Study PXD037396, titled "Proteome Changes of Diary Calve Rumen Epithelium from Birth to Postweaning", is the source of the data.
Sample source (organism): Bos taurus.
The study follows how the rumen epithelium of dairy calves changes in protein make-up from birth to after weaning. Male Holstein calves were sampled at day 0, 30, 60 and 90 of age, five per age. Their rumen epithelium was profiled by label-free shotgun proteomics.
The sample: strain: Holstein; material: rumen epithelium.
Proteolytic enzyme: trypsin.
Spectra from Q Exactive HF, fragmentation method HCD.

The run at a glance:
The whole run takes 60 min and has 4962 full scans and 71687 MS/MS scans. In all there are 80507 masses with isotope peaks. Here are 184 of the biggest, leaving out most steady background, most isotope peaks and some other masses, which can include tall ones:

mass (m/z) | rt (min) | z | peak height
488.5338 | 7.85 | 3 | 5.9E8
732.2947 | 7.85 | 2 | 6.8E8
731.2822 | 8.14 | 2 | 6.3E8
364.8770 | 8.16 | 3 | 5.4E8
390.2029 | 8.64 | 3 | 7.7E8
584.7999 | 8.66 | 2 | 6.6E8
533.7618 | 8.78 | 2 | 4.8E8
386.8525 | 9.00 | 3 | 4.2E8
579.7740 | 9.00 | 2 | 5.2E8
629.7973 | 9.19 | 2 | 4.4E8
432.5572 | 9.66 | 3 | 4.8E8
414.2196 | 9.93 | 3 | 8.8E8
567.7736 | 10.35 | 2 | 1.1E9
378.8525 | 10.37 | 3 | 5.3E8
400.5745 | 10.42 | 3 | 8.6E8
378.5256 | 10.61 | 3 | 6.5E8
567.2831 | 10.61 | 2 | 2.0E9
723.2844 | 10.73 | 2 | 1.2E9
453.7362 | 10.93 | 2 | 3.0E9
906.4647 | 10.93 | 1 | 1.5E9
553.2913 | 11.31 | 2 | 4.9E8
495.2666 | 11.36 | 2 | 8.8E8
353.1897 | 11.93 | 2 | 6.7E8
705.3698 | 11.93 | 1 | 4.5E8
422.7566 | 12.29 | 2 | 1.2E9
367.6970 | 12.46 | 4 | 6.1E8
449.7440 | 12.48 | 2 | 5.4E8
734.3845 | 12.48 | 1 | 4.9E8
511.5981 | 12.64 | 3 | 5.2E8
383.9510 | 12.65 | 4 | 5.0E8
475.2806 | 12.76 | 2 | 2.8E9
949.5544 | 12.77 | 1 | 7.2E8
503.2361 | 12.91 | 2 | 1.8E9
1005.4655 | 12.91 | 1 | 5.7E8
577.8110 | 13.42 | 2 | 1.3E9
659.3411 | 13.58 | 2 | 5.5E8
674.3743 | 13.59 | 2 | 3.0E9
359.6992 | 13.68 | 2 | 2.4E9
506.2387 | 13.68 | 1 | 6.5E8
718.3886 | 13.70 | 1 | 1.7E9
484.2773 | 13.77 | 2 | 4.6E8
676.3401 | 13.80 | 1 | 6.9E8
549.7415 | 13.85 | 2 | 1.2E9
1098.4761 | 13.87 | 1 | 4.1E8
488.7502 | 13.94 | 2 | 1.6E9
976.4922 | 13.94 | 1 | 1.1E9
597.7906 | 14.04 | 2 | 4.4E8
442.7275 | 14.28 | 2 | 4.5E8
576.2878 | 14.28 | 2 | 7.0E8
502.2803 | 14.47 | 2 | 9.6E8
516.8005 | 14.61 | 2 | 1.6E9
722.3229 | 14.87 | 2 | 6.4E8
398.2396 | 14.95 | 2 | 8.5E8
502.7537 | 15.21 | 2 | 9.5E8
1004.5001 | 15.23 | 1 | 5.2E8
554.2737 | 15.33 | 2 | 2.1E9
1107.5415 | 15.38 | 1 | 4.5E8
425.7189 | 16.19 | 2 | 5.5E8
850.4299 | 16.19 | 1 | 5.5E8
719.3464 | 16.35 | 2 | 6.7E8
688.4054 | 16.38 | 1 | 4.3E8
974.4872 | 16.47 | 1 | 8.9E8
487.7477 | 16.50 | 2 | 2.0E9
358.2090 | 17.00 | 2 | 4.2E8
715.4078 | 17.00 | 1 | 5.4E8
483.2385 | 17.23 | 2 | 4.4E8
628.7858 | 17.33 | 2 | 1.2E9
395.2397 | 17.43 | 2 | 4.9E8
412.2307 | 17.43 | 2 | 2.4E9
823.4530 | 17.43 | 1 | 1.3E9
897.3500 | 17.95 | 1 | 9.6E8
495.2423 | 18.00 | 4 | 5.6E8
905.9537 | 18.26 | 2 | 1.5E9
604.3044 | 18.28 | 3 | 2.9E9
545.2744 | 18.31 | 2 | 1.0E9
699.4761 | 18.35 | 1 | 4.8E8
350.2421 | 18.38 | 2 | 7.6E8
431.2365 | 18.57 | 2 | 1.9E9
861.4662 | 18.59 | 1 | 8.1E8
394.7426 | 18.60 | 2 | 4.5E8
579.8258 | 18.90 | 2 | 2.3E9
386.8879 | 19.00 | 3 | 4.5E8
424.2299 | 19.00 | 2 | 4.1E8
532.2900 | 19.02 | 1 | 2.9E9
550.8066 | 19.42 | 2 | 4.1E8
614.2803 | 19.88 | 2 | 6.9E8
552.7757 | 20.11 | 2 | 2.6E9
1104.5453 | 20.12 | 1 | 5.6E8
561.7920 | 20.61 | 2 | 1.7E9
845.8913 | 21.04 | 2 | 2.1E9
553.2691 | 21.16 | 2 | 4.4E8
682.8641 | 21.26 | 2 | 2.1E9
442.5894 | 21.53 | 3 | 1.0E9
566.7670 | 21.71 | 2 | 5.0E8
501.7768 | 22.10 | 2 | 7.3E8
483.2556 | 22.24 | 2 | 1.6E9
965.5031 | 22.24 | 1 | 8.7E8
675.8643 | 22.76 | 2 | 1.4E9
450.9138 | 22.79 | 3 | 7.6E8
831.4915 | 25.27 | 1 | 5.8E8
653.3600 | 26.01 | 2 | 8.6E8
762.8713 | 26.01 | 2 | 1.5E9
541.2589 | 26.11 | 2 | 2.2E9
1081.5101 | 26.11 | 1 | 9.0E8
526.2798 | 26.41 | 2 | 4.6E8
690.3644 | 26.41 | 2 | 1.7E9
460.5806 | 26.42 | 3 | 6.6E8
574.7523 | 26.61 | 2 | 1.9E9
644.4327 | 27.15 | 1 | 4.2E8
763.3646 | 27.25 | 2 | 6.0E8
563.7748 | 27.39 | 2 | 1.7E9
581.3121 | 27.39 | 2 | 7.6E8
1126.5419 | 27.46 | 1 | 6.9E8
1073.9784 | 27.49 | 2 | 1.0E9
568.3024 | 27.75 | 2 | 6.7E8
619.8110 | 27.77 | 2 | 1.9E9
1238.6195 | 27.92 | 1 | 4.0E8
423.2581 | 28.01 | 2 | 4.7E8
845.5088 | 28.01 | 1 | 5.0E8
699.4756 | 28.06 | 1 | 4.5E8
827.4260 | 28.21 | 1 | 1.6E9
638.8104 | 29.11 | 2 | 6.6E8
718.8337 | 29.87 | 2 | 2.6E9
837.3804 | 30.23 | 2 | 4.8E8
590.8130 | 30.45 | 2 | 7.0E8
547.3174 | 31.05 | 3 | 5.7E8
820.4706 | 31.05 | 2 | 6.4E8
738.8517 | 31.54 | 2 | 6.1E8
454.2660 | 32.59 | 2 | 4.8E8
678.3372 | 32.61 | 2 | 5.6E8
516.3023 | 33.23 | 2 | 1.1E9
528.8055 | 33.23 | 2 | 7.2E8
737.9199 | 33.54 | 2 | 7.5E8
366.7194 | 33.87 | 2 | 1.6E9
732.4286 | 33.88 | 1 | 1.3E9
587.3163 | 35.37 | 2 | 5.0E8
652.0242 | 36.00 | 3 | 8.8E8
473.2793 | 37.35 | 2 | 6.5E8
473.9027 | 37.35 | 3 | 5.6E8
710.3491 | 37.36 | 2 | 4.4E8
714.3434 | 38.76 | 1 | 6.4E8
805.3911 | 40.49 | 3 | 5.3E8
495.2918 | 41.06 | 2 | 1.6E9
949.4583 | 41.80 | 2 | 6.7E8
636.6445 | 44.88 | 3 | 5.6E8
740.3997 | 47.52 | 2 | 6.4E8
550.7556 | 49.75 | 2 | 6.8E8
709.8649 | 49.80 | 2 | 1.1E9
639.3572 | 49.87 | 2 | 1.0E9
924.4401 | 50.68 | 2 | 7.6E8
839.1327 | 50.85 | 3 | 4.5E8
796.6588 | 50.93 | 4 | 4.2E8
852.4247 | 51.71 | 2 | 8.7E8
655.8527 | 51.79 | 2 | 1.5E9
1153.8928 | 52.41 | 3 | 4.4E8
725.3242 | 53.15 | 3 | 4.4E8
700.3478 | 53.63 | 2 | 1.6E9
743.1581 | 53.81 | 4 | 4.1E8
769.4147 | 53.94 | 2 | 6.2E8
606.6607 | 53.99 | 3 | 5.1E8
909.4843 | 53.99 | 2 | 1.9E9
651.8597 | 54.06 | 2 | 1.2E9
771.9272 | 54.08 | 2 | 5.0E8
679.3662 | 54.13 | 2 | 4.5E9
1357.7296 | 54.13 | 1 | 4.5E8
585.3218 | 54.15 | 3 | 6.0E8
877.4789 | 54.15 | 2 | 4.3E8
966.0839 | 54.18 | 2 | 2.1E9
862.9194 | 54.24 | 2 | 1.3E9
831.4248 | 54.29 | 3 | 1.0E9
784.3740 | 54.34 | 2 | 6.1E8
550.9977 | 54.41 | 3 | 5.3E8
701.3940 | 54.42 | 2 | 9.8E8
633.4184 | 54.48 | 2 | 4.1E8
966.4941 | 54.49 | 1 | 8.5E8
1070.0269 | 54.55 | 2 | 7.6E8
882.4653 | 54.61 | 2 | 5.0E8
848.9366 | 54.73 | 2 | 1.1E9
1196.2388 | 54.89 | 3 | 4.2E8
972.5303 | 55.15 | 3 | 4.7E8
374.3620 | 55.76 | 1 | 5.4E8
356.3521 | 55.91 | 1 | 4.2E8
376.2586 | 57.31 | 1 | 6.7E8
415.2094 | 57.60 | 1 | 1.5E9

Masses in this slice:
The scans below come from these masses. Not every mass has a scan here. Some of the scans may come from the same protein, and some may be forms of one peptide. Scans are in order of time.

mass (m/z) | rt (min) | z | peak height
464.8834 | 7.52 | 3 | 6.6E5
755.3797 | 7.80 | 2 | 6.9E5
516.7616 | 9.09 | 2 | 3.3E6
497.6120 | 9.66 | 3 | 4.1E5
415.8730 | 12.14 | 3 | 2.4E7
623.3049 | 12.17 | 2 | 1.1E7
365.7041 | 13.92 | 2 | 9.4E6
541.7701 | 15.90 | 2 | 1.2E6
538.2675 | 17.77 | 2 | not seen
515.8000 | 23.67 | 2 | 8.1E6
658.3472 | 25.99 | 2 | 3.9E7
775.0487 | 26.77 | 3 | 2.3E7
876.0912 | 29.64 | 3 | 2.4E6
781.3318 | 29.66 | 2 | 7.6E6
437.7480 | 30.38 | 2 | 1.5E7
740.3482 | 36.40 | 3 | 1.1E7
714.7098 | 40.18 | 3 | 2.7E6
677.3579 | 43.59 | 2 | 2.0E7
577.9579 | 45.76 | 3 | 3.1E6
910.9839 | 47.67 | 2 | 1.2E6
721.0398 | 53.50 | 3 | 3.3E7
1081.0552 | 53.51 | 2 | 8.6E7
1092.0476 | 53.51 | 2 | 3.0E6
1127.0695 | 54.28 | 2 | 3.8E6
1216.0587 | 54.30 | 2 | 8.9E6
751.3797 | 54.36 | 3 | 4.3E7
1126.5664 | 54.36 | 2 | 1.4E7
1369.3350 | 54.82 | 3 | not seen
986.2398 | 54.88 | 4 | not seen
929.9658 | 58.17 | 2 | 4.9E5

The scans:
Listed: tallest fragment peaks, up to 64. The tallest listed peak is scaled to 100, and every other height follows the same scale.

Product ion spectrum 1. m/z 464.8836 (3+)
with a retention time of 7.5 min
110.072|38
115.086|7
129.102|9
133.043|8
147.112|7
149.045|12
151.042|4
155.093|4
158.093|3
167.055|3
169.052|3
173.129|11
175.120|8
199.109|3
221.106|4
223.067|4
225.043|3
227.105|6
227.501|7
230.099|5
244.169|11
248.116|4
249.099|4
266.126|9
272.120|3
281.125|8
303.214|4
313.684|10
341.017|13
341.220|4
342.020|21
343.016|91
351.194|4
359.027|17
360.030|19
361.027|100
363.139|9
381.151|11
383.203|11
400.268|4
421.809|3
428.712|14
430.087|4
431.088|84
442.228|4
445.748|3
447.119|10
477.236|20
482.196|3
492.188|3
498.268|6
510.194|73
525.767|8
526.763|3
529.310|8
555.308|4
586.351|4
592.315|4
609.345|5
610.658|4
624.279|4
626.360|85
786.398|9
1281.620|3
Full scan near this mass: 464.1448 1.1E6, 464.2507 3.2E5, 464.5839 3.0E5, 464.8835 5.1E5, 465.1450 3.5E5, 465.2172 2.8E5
Peptide: HQDEPC[+57.0215]PERPK
Reliability: 99%
Protein: Centrosomal protein 170B (CEP170B, G3X6H0)
Matched peaks:
147.112: y1
244.169: y2
400.268: y3
529.310: y4
626.360: y5
313.684: y5 2+
786.398: y6
442.228: y7 2+
266.126: b2
381.151: b3
510.194: b4
129.102: y1-H2O
609.345: y5-NH3
248.116: b2-H2O
249.099: b2-NH3
363.139: b3-H2O
492.188: b4-H2O
383.203: internal PER
110.072: H immonium
133.043: C(cam) immonium

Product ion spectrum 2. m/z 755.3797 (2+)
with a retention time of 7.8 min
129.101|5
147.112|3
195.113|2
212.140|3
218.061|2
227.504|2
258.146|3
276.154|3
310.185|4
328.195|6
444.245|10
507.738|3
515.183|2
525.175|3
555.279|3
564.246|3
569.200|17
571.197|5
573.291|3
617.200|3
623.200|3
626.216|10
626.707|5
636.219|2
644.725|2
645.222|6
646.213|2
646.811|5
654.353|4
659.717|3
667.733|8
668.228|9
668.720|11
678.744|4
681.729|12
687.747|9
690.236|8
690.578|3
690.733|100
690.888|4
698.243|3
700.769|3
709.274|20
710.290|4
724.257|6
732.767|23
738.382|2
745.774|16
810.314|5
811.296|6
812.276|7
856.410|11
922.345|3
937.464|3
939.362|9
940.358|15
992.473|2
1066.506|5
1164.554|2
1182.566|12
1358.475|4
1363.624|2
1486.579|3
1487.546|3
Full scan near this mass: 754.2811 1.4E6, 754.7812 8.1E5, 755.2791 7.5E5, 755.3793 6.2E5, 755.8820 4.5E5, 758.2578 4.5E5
Peptide: KAQPTQPADEPAEK
Reliability: 90%
Protein: Proteasome subunit alpha type-1 (PSMA1, Q3T0X5)
Matched peaks:
147.112: y1
276.154: y2
444.245: y4
573.291: y5
856.410: y8
1182.566: y11
328.195: b3
654.353: b6
937.464: b9
1066.506: b10
1363.624: b13
129.101: y1-H2O
258.146: y2-H2O
555.279: y5-H2O
1164.554: y11-H2O
646.811: y12-H2O 2+
310.185: b3-H2O

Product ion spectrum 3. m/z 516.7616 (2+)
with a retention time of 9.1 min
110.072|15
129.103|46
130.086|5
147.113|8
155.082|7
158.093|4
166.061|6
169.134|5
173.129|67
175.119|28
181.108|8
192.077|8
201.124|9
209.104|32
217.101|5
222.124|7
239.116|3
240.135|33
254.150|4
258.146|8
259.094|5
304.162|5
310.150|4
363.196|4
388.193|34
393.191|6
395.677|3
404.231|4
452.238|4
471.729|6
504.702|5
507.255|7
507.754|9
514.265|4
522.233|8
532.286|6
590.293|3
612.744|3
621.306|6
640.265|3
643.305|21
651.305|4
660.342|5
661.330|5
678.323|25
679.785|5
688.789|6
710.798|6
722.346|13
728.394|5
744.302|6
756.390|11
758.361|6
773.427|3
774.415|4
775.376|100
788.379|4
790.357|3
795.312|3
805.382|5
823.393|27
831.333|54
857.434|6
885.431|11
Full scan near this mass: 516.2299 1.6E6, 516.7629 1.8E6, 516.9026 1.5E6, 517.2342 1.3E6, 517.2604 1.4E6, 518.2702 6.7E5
Peptide: EKPGVESMR
Reliability: 98%
Protein: Nck-associated protein 1 (NCKAP1, A0A3Q1MWL3)
Matched peaks:
175.119: y1
393.191: y3
522.233: y4
621.306: y5
678.323: y6
775.376: y7
388.193: y7 2+
452.238: y8 2+
258.146: b2
158.093: y1-NH3
240.135: b2-H2O
507.754: precursor-H2O 2+
254.150: internal PGV
Probably co-isolated: KQQEELEK (2+, m/z 516.27): y1 147.113, b4 514.265, b5 643.305, b6 756.390, b7 885.431

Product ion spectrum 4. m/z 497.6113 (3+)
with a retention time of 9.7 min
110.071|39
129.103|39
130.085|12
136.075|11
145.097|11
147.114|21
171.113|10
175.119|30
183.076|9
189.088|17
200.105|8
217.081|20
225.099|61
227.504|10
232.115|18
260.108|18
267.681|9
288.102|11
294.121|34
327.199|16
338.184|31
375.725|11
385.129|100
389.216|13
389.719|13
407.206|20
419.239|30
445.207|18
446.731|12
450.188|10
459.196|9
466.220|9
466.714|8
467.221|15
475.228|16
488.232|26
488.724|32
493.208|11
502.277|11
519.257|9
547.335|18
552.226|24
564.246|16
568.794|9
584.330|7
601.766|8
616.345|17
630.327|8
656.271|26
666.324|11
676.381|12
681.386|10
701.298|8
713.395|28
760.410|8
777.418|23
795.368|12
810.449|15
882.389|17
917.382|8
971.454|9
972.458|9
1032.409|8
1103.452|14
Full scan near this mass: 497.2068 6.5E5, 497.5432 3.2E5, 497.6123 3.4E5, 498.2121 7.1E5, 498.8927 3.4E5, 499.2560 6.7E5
Peptide: RKPMAPPPPTTAAR
Reliability: 70%
Protein: Centrosomal protein 170B (CEP170B, G3X6H0), if the peptide is right
Matched peaks:
175.119: y1
616.345: y6
713.395: y7
810.449: y8
584.330: b5
681.386: b6
389.719: b7 2+

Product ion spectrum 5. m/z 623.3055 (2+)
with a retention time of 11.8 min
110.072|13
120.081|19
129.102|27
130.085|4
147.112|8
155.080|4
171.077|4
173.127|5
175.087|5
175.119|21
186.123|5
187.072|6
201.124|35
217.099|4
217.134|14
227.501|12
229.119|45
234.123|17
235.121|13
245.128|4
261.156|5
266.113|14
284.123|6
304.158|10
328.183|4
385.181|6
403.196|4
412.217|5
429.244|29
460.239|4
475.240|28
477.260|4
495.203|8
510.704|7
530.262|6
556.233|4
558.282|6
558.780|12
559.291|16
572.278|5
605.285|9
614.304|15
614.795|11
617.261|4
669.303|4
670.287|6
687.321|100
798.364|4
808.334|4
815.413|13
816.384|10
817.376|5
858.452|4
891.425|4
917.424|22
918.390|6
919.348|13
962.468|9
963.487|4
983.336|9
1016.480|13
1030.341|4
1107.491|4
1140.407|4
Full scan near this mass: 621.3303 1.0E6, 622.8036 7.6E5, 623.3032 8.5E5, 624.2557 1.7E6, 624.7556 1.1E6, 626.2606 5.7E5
Peptide: EGPFKPDHYR
Reliability: 99%
Protein: Adenosylhomocysteinase (AHCY, Q3MHL4)
Matched peaks:
175.119: y1
475.240: y3
687.321: y5
815.413: y6
962.468: y7
530.262: y8 2+
558.780: y9 2+
187.072: b2
284.123: b3
559.291: b5
669.303: y5-H2O
670.287: y5-NH3
266.113: b3-H2O
614.304: precursor-H2O 2+
614.795: precursor-NH3 2+
155.080: internal GP
217.134: internal PF-CO
245.128: internal PF
110.072: H immonium
120.081: F immonium

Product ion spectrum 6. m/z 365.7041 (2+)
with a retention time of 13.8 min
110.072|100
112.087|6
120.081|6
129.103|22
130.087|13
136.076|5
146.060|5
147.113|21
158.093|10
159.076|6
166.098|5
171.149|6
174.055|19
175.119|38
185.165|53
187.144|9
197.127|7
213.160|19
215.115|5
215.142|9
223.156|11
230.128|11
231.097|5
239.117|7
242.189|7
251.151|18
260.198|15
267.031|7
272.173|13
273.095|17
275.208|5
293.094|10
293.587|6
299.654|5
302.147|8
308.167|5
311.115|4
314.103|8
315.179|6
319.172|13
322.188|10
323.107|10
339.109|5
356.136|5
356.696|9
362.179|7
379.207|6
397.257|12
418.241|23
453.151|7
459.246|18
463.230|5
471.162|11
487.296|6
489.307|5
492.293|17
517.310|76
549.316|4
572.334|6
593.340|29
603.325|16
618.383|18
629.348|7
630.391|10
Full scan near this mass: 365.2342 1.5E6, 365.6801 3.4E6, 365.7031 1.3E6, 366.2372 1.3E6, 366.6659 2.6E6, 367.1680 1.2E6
Peptide: TGRSPGR
Reliability: 25%
Other candidates: GRTSGPR [20%]
The fragments do not clearly separate these candidates.
Protein: Kinesin family member 26B (KIF26B, F1MNK8), if the peptide is right
Matched peaks (best match):
175.119: y1
572.334: y5
629.348: y6
159.076: b2
315.179: b3
158.093: y1-NH3
215.115: y2-NH3
356.696: precursor-H2O 2+
112.087: R-NH3 immonium

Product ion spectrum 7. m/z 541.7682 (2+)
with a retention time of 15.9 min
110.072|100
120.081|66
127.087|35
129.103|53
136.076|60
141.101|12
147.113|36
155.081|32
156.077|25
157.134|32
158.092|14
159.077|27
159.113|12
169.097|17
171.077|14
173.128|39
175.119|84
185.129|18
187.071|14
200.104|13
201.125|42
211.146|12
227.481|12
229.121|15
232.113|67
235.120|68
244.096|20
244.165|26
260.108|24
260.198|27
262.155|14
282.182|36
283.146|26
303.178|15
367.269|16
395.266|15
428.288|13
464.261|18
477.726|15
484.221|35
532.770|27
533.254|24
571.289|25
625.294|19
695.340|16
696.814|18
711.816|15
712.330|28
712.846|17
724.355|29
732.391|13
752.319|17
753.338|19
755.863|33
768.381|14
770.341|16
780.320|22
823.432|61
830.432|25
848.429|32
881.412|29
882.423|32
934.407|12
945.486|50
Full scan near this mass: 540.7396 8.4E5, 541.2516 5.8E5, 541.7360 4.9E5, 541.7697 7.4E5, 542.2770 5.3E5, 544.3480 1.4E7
Peptide: C[+57.0215]VVVGDGAVGK and a sodium ion in place of a proton (+21.982 Da), position not fixed by the fragments
Reliability: 70%
Protein: Cell division control protein 42 homolog (CDC42, Q2KJ93) (or a close relative), if the peptide is right
Matched peaks:
147.113: y1
625.294: y7
724.355: y8
823.432: y9
260.108: b2
129.103: y1-H2O
232.113: a2
532.770: precursor-H2O 2+
533.254: precursor-NH3 2+

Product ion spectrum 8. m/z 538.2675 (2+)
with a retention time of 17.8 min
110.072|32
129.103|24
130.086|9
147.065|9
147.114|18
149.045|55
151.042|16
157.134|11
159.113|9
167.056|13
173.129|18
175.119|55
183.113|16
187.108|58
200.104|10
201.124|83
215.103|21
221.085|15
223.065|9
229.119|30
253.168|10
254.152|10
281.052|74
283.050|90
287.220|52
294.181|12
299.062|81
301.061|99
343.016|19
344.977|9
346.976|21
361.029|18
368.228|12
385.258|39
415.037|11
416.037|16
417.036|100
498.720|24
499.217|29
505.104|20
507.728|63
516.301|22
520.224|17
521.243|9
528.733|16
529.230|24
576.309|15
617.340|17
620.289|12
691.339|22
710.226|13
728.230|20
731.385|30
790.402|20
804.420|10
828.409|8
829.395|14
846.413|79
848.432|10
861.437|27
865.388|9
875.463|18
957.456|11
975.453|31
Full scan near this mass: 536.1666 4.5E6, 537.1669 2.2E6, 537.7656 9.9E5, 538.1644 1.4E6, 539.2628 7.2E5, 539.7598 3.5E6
Peptide: VEDNTMPIR via the M+1 peak
Reliability: 90%
Protein: Heterochromatin protein 1-binding protein 3 (HP1BP3, Q08DU9)
Matched peaks:
175.119: y1
385.258: y3
516.301: y4
617.340: y5
731.385: y6
846.413: y7
975.453: y8
229.119: b2
368.228: y3-NH3
828.409: y7-H2O
829.395: y7-NH3
957.456: y8-H2O
201.124: a2

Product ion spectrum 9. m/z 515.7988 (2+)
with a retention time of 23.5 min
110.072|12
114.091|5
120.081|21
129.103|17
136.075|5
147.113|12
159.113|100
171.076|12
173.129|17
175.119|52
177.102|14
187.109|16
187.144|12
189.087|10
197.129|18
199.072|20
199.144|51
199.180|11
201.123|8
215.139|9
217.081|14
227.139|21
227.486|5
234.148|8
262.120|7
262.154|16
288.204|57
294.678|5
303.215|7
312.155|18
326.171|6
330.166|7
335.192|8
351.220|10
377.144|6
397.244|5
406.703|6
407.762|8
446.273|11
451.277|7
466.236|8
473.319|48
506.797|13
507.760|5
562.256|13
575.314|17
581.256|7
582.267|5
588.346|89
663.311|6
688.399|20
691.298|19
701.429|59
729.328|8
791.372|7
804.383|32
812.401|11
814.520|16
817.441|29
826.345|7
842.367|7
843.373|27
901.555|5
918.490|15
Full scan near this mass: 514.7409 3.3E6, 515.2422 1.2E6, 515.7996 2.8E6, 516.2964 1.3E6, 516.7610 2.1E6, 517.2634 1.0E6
Peptide: ESLIDGIKR
Reliability: 50%
Other candidates: ESILDGLKR [50%]
Mass alone cannot separate the I and L versions.
Protein: Adenosylhomocysteinase (AHCY, Q3MHL4) (or a close relative)
Matched peaks (best match):
175.119: y1
303.215: y2
473.319: y4
588.346: y5
294.678: y5 2+
701.429: y6
351.220: y6 2+
814.520: y7
407.762: y7 2+
901.555: y8
451.277: y8 2+
217.081: b2
330.166: b3
199.072: b2-H2O
312.155: b3-H2O
189.087: a2
506.797: precursor-H2O 2+
Probably co-isolated: SVNFDMTSK (2+, m/z 514.74): y1 147.113, b2 187.109, y3 335.192, y4 466.236, y5 581.256, y7 842.367

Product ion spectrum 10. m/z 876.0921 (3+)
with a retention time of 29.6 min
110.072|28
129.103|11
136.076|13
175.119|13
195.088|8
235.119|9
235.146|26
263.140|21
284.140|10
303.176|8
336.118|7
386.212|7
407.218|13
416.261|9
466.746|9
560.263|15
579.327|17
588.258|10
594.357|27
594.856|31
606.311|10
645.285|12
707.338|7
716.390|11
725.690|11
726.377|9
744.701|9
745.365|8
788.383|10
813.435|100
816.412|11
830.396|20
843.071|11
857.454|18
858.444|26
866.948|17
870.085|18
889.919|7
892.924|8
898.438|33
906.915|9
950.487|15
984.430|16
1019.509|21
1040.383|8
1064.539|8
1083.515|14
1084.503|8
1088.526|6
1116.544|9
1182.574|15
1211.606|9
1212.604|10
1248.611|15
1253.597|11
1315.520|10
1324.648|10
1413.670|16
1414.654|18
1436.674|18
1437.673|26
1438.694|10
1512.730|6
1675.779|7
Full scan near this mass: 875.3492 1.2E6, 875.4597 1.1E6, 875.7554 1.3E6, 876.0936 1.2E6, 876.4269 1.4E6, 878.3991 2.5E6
Peptide: VYMGHGGKPWVSDFNHPHYLAGR via the M+1 peak
Reliability: 99%
Protein: Cytosolic non-specific dipeptidase (CNDP2, Q3ZC84)
Matched peaks:
175.119: y1
303.176: y3
416.261: y4
579.327: y5
716.390: y6
813.435: y7
407.218: y7 2+
950.487: y8
1064.539: y9
1211.606: y10
606.311: y10 2+
1413.670: y12
707.338: y12 2+
1512.730: y13
898.438: y15 2+
1019.509: y18 2+
1116.544: y20 2+
744.701: y20 3+
788.383: y21 3+
263.140: b2
588.258: b5
645.285: b6
830.396: b8
1212.604: b11
1414.654: b13
1675.779: b15
906.915: b16 2+
889.919: y15-NH3 2+
235.146: a2
560.263: a5
870.085: precursor-NH3 3+
195.088: internal GH
235.119: internal HP
284.140: internal PW
110.072: H immonium
136.076: Y immonium

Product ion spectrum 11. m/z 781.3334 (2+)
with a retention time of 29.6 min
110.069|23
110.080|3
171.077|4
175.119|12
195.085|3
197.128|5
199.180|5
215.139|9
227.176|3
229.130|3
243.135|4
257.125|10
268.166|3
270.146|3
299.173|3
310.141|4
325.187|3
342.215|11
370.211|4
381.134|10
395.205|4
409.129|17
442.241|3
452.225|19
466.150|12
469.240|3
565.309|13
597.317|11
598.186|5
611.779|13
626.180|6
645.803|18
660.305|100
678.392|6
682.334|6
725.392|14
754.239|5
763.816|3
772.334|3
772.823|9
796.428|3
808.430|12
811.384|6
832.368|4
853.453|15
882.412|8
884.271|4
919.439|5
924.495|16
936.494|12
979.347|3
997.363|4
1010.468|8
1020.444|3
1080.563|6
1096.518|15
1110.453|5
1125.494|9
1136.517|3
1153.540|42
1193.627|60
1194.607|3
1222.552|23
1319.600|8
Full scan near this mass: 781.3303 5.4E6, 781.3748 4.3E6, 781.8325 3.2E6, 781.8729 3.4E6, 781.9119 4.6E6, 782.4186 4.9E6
Peptide: C[+57.0215]KHGC[+57.0215]QN[-17.0265]ELGGYR
Reliability: 20%
Other candidates: C[+57.0215]KHGC[+57.0215]Q[-17.0265]NELGGYR [15%]
Positional isomers that this scan does not fully resolve.
Protein: Fibrillin 3 (FBN3, F1MZD0), if the peptide is right
Matched peaks (best match):
175.119: y1
395.205: y3
452.225: y4
565.309: y5
919.439: y8
997.363: b8
1110.453: b9
979.347: b8-H2O
772.334: precursor-H2O 2+
772.823: precursor-NH3 2+
110.069: H immonium

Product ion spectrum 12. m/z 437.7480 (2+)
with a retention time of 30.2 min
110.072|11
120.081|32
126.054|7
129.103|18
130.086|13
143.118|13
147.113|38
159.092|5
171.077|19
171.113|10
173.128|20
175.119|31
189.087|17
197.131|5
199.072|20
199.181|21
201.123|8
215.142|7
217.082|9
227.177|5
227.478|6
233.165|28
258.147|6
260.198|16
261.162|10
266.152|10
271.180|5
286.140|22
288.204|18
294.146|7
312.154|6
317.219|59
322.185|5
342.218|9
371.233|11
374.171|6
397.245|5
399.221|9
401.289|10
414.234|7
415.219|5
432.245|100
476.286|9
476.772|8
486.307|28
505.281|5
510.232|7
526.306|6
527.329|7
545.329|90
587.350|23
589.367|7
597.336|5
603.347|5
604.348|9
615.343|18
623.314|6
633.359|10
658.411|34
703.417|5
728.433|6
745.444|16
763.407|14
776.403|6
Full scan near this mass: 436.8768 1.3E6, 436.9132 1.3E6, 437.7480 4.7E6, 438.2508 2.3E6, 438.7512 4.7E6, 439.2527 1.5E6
Peptide: ESLIDGIK
Reliability: 50%
Other candidates: ESILDGLK [50%]
Mass alone cannot separate the I and L versions.
Protein: Adenosylhomocysteinase (AHCY, Q3MHL4) (or a close relative)
Matched peaks (best match):
147.113: y1
260.198: y2
317.219: y3
432.245: y4
545.329: y5
658.411: y6
745.444: y7
217.082: b2
129.103: y1-H2O
130.086: y1-NH3
414.234: y4-H2O
415.219: y4-NH3
199.072: b2-H2O
312.154: b3-H2O
189.087: a2
143.118: internal GI-CO
171.113: internal GI
173.128: internal SL-CO
199.181: internal LI-CO
201.123: internal SL
227.177: internal LI
286.140: internal IDG
399.221: internal LIDG

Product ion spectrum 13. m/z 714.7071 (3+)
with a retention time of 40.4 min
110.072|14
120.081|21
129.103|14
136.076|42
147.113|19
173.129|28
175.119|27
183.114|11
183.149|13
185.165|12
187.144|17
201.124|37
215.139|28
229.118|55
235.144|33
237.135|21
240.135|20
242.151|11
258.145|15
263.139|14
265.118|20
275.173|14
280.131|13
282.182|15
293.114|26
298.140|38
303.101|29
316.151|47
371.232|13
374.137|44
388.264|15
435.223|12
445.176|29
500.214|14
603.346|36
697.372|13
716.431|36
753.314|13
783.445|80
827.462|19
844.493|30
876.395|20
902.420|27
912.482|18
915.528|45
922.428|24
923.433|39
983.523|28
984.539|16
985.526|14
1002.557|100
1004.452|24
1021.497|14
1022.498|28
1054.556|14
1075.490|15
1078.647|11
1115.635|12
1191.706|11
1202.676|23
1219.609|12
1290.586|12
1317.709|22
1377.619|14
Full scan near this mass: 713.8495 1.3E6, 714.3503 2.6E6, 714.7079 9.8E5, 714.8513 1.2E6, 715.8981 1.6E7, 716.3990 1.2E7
Peptide: EKLPLAISPAGYPC[+57.0215]DHVFK
Reliability: 90%
Protein: Tubulin tyrosine ligase like 12 (TTLL12, Q08E58)
Matched peaks:
147.113: y1
902.420: y7
1290.586: y11
1377.619: y12
258.145: b2
371.232: b3
129.103: y1-H2O
240.135: b2-H2O
282.182: b5-H2O 2+
110.072: H immonium
120.081: F immonium
136.076: Y immonium

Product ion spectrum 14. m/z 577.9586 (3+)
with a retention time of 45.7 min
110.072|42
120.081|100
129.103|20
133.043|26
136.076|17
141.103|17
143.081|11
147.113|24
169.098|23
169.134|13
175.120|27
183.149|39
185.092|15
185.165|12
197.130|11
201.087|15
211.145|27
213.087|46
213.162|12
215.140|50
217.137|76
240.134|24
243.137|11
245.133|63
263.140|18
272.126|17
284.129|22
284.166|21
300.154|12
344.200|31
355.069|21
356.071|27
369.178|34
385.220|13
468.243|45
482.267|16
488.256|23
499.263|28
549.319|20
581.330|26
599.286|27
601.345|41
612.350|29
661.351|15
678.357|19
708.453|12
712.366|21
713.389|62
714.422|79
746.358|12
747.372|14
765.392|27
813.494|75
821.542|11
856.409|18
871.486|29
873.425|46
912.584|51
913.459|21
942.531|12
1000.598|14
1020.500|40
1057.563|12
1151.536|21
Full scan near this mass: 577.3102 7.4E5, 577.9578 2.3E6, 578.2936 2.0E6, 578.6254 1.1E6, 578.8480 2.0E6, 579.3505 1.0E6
Peptide: LPAAEVMFC[+57.0215]TLNTHK
Reliability: 99%
Protein: GIPC PDZ domain containing family member 1 (GIPC1, E1BJQ7)
Matched peaks:
147.113: y1
284.166: y2
385.220: y3
499.263: y4
612.350: y5
713.389: y6
873.425: y7
1020.500: y8
1151.536: y9
211.145: b2
482.267: b5
581.330: b6
712.366: b7
129.103: y1-H2O
856.409: y7-NH3
183.149: a2
240.134: internal PAA
272.126: internal AAE
300.154: internal AEV
369.178: internal PAAE
468.243: internal PAAEV
599.286: internal PAAEVM
110.072: H immonium
120.081: F immonium
133.043: C(cam) immonium
Probably co-isolated: MLVVLLQANR (2+, m/z 578.85): y1 175.120, b2 245.133, b3 344.200, y4 488.256, y5 601.345, y6 714.422, y7 813.494

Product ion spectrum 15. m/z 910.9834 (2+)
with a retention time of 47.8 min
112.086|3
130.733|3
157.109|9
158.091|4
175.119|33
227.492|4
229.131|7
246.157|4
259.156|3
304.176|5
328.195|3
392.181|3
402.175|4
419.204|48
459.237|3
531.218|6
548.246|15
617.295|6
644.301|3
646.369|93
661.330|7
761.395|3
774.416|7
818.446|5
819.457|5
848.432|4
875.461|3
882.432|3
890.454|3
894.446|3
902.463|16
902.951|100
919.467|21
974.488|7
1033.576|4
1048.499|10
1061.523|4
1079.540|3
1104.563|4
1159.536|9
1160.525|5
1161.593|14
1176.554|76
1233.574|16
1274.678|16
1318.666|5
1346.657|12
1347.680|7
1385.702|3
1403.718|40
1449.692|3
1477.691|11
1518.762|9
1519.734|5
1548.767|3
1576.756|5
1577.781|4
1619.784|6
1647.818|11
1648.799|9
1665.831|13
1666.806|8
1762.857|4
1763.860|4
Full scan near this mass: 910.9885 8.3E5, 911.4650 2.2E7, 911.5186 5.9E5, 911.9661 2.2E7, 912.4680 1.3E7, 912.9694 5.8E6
Peptide: KFNEILEVSDGIMVAR
Reliability: 55%
Protein: a variant or close relative of Pyruvate kinase (PKM2, Q3ZC87), if the peptide is right
Matched peaks:
175.119: y1
246.157: y2
646.369: y6
761.395: y7
848.432: y8
157.109: y1-H2O
158.091: y1-NH3
229.131: y2-NH3
328.195: y3-NH3
459.237: y4-NH3
902.463: precursor-NH3 2+
112.086: R-NH3 immonium

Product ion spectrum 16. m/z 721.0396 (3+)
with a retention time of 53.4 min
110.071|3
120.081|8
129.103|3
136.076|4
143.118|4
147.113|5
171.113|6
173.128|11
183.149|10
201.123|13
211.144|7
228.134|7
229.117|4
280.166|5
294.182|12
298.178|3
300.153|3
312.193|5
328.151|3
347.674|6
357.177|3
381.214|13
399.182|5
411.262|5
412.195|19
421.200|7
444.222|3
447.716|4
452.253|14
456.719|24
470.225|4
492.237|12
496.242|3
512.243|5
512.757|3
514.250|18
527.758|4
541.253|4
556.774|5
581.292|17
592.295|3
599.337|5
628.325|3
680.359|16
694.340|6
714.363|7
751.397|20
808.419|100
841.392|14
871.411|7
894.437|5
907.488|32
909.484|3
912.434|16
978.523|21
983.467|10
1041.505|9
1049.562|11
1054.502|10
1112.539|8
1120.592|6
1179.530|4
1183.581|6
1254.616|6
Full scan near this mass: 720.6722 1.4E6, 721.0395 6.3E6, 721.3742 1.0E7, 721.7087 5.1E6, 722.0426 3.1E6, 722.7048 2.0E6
Peptide: LSPITSDPTEAAAVGAVEASFK
Reliability: 99%
Protein: Pyruvate kinase (PKM2, Q3ZC87)
Matched peaks:
147.113: y1
294.182: y2
381.214: y3
452.253: y4
581.292: y5
680.359: y6
751.397: y7
808.419: y8
907.488: y9
978.523: y10
1049.562: y11
1120.592: y12
201.123: b2
298.178: b3
411.262: b4
599.337: b6
714.363: b7
1041.505: b10
1112.539: b11
1183.581: b12
1254.616: b13
129.103: y1-H2O
280.166: b3-H2O
173.128: a2
143.118: internal AV-CO
171.113: internal AV
183.149: internal PI-CO
211.144: internal PI
228.134: internal AVG
229.117: internal VE
300.153: internal AVE
312.193: internal PIT
328.151: internal PTE
357.177: internal GAVE
470.225: internal PTEAA
514.250: internal PITSD
120.081: F immonium

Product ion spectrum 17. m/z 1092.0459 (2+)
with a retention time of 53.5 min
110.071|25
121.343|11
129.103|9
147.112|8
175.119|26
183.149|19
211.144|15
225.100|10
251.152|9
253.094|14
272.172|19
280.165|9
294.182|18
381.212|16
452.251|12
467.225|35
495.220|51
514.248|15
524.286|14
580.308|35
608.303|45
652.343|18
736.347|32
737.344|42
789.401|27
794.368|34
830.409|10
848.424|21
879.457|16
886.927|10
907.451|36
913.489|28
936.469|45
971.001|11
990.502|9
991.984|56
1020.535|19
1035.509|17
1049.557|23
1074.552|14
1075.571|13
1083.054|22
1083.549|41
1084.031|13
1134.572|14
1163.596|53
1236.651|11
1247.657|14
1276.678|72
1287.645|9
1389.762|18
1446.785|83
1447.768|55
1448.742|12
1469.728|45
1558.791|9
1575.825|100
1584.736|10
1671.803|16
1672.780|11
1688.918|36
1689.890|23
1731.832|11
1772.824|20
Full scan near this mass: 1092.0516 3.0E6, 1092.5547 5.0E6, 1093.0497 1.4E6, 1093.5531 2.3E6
Relative to scan 16, the neutral mass is about 21.98 Da heavier. The peaks in common include scan 16's y1, y2, y3 and y4. Moved by the same mass: scan 16's y8 to 830.409.
Peptide: LSPITSDPTEAAAVGAVEASFK, carrying a sodium ion in place of a proton (+21.982 Da) at an undetermined site
Reliability: 90%
Protein: Pyruvate kinase (PKM2, Q3ZC87)
Matched peaks:
147.112: y1
294.182: y2
381.212: y3
452.251: y4
830.409: y8
1469.728: y15
1584.736: y16
1671.803: y17
1772.824: y18
886.927: y18 2+
991.984: y20 2+
1035.509: y21 2+
1731.832: b18
129.103: y1-H2O
280.165: b3-H2O
1083.054: precursor-H2O 2+
1083.549: precursor-NH3 2+
514.248: internal PITSD

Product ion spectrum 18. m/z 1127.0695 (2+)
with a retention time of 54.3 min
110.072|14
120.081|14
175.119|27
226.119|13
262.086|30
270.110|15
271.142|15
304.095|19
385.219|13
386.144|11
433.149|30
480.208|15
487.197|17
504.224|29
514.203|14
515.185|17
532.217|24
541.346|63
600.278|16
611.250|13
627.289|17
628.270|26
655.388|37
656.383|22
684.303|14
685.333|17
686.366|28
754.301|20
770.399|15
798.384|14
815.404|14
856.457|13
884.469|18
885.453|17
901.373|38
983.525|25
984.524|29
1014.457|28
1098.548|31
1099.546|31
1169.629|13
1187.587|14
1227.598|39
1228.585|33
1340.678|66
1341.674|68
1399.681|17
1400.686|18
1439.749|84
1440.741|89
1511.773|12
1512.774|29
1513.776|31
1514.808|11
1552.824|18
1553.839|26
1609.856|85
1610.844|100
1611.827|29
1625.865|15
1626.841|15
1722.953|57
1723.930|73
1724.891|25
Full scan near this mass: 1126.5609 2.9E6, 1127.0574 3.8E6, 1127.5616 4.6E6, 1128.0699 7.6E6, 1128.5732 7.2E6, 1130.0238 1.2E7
Peptide: DGPLNMILDDGGDLTN[+0.9840]LIHTK
Reliability: 35%
Protein: Adenosylhomocysteinase (AHCY, Q3MHL4), if the peptide is right
Matched peaks:
385.219: y3
1169.629: y11
1399.681: y13
1512.774: y14
1625.865: y15
270.110: b3
628.270: b6
983.525: y18-H2O 2+
480.208: b5-NH3
611.250: b6-NH3
110.072: H immonium
1400.686: y13 isotope
1513.776: y14 isotope

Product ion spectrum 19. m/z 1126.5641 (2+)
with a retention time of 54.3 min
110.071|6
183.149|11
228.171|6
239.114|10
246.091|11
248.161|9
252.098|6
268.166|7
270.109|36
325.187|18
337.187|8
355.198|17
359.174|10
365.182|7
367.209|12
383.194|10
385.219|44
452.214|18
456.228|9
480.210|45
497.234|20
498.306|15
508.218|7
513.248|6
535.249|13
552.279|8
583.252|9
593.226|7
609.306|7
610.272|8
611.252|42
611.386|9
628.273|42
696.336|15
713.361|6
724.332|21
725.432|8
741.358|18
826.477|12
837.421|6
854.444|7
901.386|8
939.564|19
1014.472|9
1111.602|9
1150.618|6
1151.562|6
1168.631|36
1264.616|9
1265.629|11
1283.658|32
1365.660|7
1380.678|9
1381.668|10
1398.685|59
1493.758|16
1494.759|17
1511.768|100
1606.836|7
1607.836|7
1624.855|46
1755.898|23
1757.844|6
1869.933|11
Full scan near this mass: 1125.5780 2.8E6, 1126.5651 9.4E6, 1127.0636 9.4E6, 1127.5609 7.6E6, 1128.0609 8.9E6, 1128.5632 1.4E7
Peptide: DGPLNMILDDGGDLTNLIHTK
Reliability: 99%
Protein: Adenosylhomocysteinase (AHCY, Q3MHL4)
Matched peaks:
248.161: y2
385.219: y3
498.306: y4
611.386: y5
725.432: y6
826.477: y7
939.564: y8
1111.602: y10
1168.631: y11
1283.658: y12
1398.685: y13
1511.768: y14
1624.855: y15
1755.898: y16
1869.933: y17
270.109: b3
383.194: b4
497.234: b5
628.273: b6
741.358: b7
854.444: b8
367.209: y3-H2O
1150.618: y11-H2O
1380.678: y13-H2O
1381.668: y13-NH3
1493.758: y14-H2O
1494.759: y14-NH3
1606.836: y15-H2O
1607.836: y15-NH3
252.098: b3-H2O
365.182: b4-H2O
480.210: b5-NH3
610.272: b6-H2O
611.252: b6-NH3
724.332: b7-NH3
837.421: b8-NH3
355.198: a4
713.361: a7
239.114: internal HT
246.091: internal NM
268.166: internal GPL
325.187: internal PLN
359.174: internal LNM
456.228: internal PLNM
110.071: H immonium

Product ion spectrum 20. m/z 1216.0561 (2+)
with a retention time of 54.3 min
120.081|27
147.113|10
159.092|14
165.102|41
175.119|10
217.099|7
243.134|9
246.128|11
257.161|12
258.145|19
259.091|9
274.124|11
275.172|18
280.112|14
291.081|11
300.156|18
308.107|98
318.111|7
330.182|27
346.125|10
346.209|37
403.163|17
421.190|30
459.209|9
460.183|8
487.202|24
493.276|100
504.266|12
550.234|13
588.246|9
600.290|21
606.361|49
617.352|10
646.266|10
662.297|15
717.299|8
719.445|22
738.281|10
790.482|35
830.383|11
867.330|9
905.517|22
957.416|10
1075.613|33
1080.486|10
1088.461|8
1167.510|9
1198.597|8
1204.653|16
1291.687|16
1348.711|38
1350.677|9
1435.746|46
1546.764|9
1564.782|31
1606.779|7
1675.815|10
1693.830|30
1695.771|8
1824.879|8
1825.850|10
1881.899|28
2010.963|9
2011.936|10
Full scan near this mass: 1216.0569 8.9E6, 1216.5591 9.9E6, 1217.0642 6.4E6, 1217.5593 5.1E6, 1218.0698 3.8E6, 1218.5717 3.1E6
Peptide: FC[+57.0215]LEGMEESGSEGLDALIFAQK
Reliability: 99%
Protein: Cytosolic non-specific dipeptidase (CNDP2, Q3ZC84)
Matched peaks:
147.113: y1
275.172: y2
346.209: y3
493.276: y4
606.361: y5
719.445: y6
790.482: y7
905.517: y8
1075.613: y10
1204.653: y11
1291.687: y12
1348.711: y13
1435.746: y14
1564.782: y15
1693.830: y16
1824.879: y17
1881.899: y18
308.107: b2
421.190: b3
550.234: b4
867.330: b7
257.161: y2-H2O
258.145: y2-NH3
1546.764: y15-H2O
1675.815: y16-H2O
280.112: a2
243.134: internal LE
246.128: internal C[+57.0215]L-CO
259.091: internal EE
274.124: internal C[+57.0215]L
300.156: internal LEG
318.111: internal EGM
346.125: internal EES
403.163: internal C[+57.0215]LE
460.183: internal C[+57.0215]LEG
120.081: F immonium

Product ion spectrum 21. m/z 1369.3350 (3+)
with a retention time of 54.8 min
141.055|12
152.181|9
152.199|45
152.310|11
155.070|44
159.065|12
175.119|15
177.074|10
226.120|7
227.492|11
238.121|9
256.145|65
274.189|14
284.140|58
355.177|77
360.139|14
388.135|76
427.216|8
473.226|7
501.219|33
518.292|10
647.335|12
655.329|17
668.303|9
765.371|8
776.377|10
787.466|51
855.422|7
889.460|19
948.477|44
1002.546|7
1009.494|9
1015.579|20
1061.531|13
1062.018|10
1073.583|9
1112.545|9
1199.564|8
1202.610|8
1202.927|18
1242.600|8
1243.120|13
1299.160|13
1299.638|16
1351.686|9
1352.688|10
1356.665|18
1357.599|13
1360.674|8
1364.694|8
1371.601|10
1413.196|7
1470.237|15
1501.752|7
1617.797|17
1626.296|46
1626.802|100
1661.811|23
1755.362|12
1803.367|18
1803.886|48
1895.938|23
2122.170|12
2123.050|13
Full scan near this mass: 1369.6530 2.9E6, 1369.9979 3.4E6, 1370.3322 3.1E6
Peptide: C[+39.9949]MLLPWAPTDLLDLSSSTPEPPAEHYQAILEENKEK
Reliability: 70%
Protein: Tubulin tyrosine ligase like 12 (TTLL12, Q08E58), if the peptide is right
Matched peaks:
518.292: y4
647.335: y5
776.377: y6
889.460: y7
1002.546: y8
1073.583: y9
1364.694: y11
1501.752: y12
1895.938: y16
948.477: y16 2+
1061.531: y18 2+
1242.600: y22 2+
1356.665: y24 2+
1413.196: y25 2+
1626.296: y29 2+
1661.811: y30 2+
1803.367: y32 2+
388.135: b3
501.219: b4
1617.797: y29-NH3 2+
360.139: a3
473.226: a4
355.177: internal PWA
427.216: internal PTDL
655.329: internal PTDLLD
668.303: internal PWAPTD
1626.802: y29 2+ isotope

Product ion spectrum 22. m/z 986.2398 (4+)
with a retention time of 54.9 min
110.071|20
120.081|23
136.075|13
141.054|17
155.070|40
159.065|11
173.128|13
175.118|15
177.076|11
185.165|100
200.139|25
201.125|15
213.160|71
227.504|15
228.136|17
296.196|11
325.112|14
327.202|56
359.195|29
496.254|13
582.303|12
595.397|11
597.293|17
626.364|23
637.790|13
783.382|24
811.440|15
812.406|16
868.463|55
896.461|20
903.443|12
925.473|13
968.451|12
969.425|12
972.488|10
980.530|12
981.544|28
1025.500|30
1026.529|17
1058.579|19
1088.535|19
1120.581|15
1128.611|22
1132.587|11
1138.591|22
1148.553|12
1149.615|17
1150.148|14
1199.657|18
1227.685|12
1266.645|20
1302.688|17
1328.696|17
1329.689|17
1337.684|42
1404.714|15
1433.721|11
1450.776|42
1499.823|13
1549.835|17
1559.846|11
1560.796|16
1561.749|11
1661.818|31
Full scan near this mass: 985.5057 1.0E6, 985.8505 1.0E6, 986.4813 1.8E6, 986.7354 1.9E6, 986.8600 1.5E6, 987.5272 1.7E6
Peptide: LVNLGC[+57.0215]AMGHPSFVMSNSFTNQVLAQIELWTHPDK
Reliability: 90%
Protein: Adenosylhomocysteinase (AHCY, Q3MHL4)
Matched peaks:
359.195: y3
496.254: y4
597.293: y5
783.382: y6
896.461: y7
1025.500: y8
1138.591: y9
1266.645: y10
1337.684: y11
1450.776: y12
1549.835: y13
213.160: b2
327.202: b3
1120.581: y9-H2O
185.165: a2
200.139: internal NL-CO
228.136: internal NL
110.071: H immonium
120.081: F immonium

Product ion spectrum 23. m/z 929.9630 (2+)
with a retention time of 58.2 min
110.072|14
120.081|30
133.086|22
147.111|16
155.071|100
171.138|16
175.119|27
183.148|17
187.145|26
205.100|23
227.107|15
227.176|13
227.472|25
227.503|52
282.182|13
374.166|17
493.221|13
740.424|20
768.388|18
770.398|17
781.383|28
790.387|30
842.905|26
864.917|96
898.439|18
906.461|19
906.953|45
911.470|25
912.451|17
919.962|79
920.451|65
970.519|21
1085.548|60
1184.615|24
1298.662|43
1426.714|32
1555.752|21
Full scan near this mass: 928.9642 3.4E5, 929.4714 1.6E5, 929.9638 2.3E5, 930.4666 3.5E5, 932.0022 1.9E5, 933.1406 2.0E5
Peptide: FGVEQNVDMVFASFIR
Reliability: 99%
Protein: Pyruvate kinase (PKM2, Q3ZC87)
Matched peaks:
175.119: y1
970.519: y8
1085.548: y9
1184.615: y10
1298.662: y11
1426.714: y12
1555.752: y13
205.100: b2
120.081: F immonium

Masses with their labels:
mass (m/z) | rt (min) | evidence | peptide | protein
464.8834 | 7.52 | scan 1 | HQDEPC[+57.0215]PERPK | CEP170B
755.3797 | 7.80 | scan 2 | KAQPTQPADEPAEK | PSMA1
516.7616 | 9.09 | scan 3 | EKPGVESMR | NCKAP1
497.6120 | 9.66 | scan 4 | RKPMAPPPPTTAAR (uncertain) | CEP170B, if the peptide is right
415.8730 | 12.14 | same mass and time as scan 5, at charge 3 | EGPFKPDHYR | AHCY
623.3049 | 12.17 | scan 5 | EGPFKPDHYR | AHCY
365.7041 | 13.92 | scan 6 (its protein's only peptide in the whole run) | TGRSPGR (only a guess) | KIF26B, if the peptide is right (rests on one peptide)
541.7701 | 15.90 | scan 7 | C[+57.0215]VVVGDGAVGK + a sodium ion in place of a proton (+21.982 Da) (site open) (uncertain) | CDC42 (or a close relative), if the peptide is right
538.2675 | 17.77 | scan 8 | VEDNTMPIR via the M+1 peak | HP1BP3
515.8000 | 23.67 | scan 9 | ESLIDGIKR (I or L uncertain) | AHCY (or a close relative)
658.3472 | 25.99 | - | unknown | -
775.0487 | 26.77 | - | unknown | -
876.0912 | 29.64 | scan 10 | VYMGHGGKPWVSDFNHPHYLAGR via the M+1 peak | CNDP2
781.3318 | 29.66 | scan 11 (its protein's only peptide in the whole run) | C[+57.0215]KHGC[+57.0215]QN[-17.0265]ELGGYR (only a guess) | FBN3, if the peptide is right (rests on one peptide)
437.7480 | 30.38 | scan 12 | ESLIDGIK (I or L uncertain) | AHCY (or a close relative)
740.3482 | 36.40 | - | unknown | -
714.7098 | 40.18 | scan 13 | EKLPLAISPAGYPC[+57.0215]DHVFK | TTLL12
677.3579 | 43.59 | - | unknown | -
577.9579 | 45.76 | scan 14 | LPAAEVMFC[+57.0215]TLNTHK | GIPC1
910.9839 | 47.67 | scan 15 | KFNEILEVSDGIMVAR (uncertain) | a variant or close relative of PKM2, if the peptide is right
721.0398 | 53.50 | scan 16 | LSPITSDPTEAAAVGAVEASFK | PKM2
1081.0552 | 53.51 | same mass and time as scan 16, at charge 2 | LSPITSDPTEAAAVGAVEASFK | PKM2
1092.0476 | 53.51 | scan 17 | LSPITSDPTEAAAVGAVEASFK and a sodium ion in place of a proton (+21.982 Da), position not fixed by the fragments | PKM2
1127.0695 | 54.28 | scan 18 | DGPLNMILDDGGDLTN[+0.9840]LIHTK (only a guess) | AHCY, if the peptide is right
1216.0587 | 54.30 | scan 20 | FC[+57.0215]LEGMEESGSEGLDALIFAQK | CNDP2
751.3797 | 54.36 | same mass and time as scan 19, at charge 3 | DGPLNMILDDGGDLTNLIHTK | AHCY
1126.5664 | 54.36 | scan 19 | DGPLNMILDDGGDLTNLIHTK | AHCY
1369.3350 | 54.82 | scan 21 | C[+39.9949]MLLPWAPTDLLDLSSSTPEPPAEHYQAILEENKEK (uncertain) | TTLL12, if the peptide is right
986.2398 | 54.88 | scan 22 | LVNLGC[+57.0215]AMGHPSFVMSNSFTNQVLAQIELWTHPDK | AHCY
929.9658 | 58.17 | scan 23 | FGVEQNVDMVFASFIR | PKM2

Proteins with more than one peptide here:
- Scans 5, 9, 12, 19 and 22: 5 peptides of Adenosylhomocysteinase (AHCY, Q3MHL4). These scans cover residues 122-142, 197-205, 344-378 and 422-431 of its 432 residues. 2 of the peptides could also come from a close relative. Scan 18 may belong here too.
- Scans 10 and 20: 2 peptides of Cytosolic non-specific dipeptidase (CNDP2, Q3ZC84). These scans cover residues 160-181 and 376-398 of its 475 residues.
- Scans 16, 17 and 23: 2 peptides of Pyruvate kinase (PKM2, Q3ZC87). These scans cover residues 265-280 and 435-456 of its 565 residues. Scan 15 may belong here too.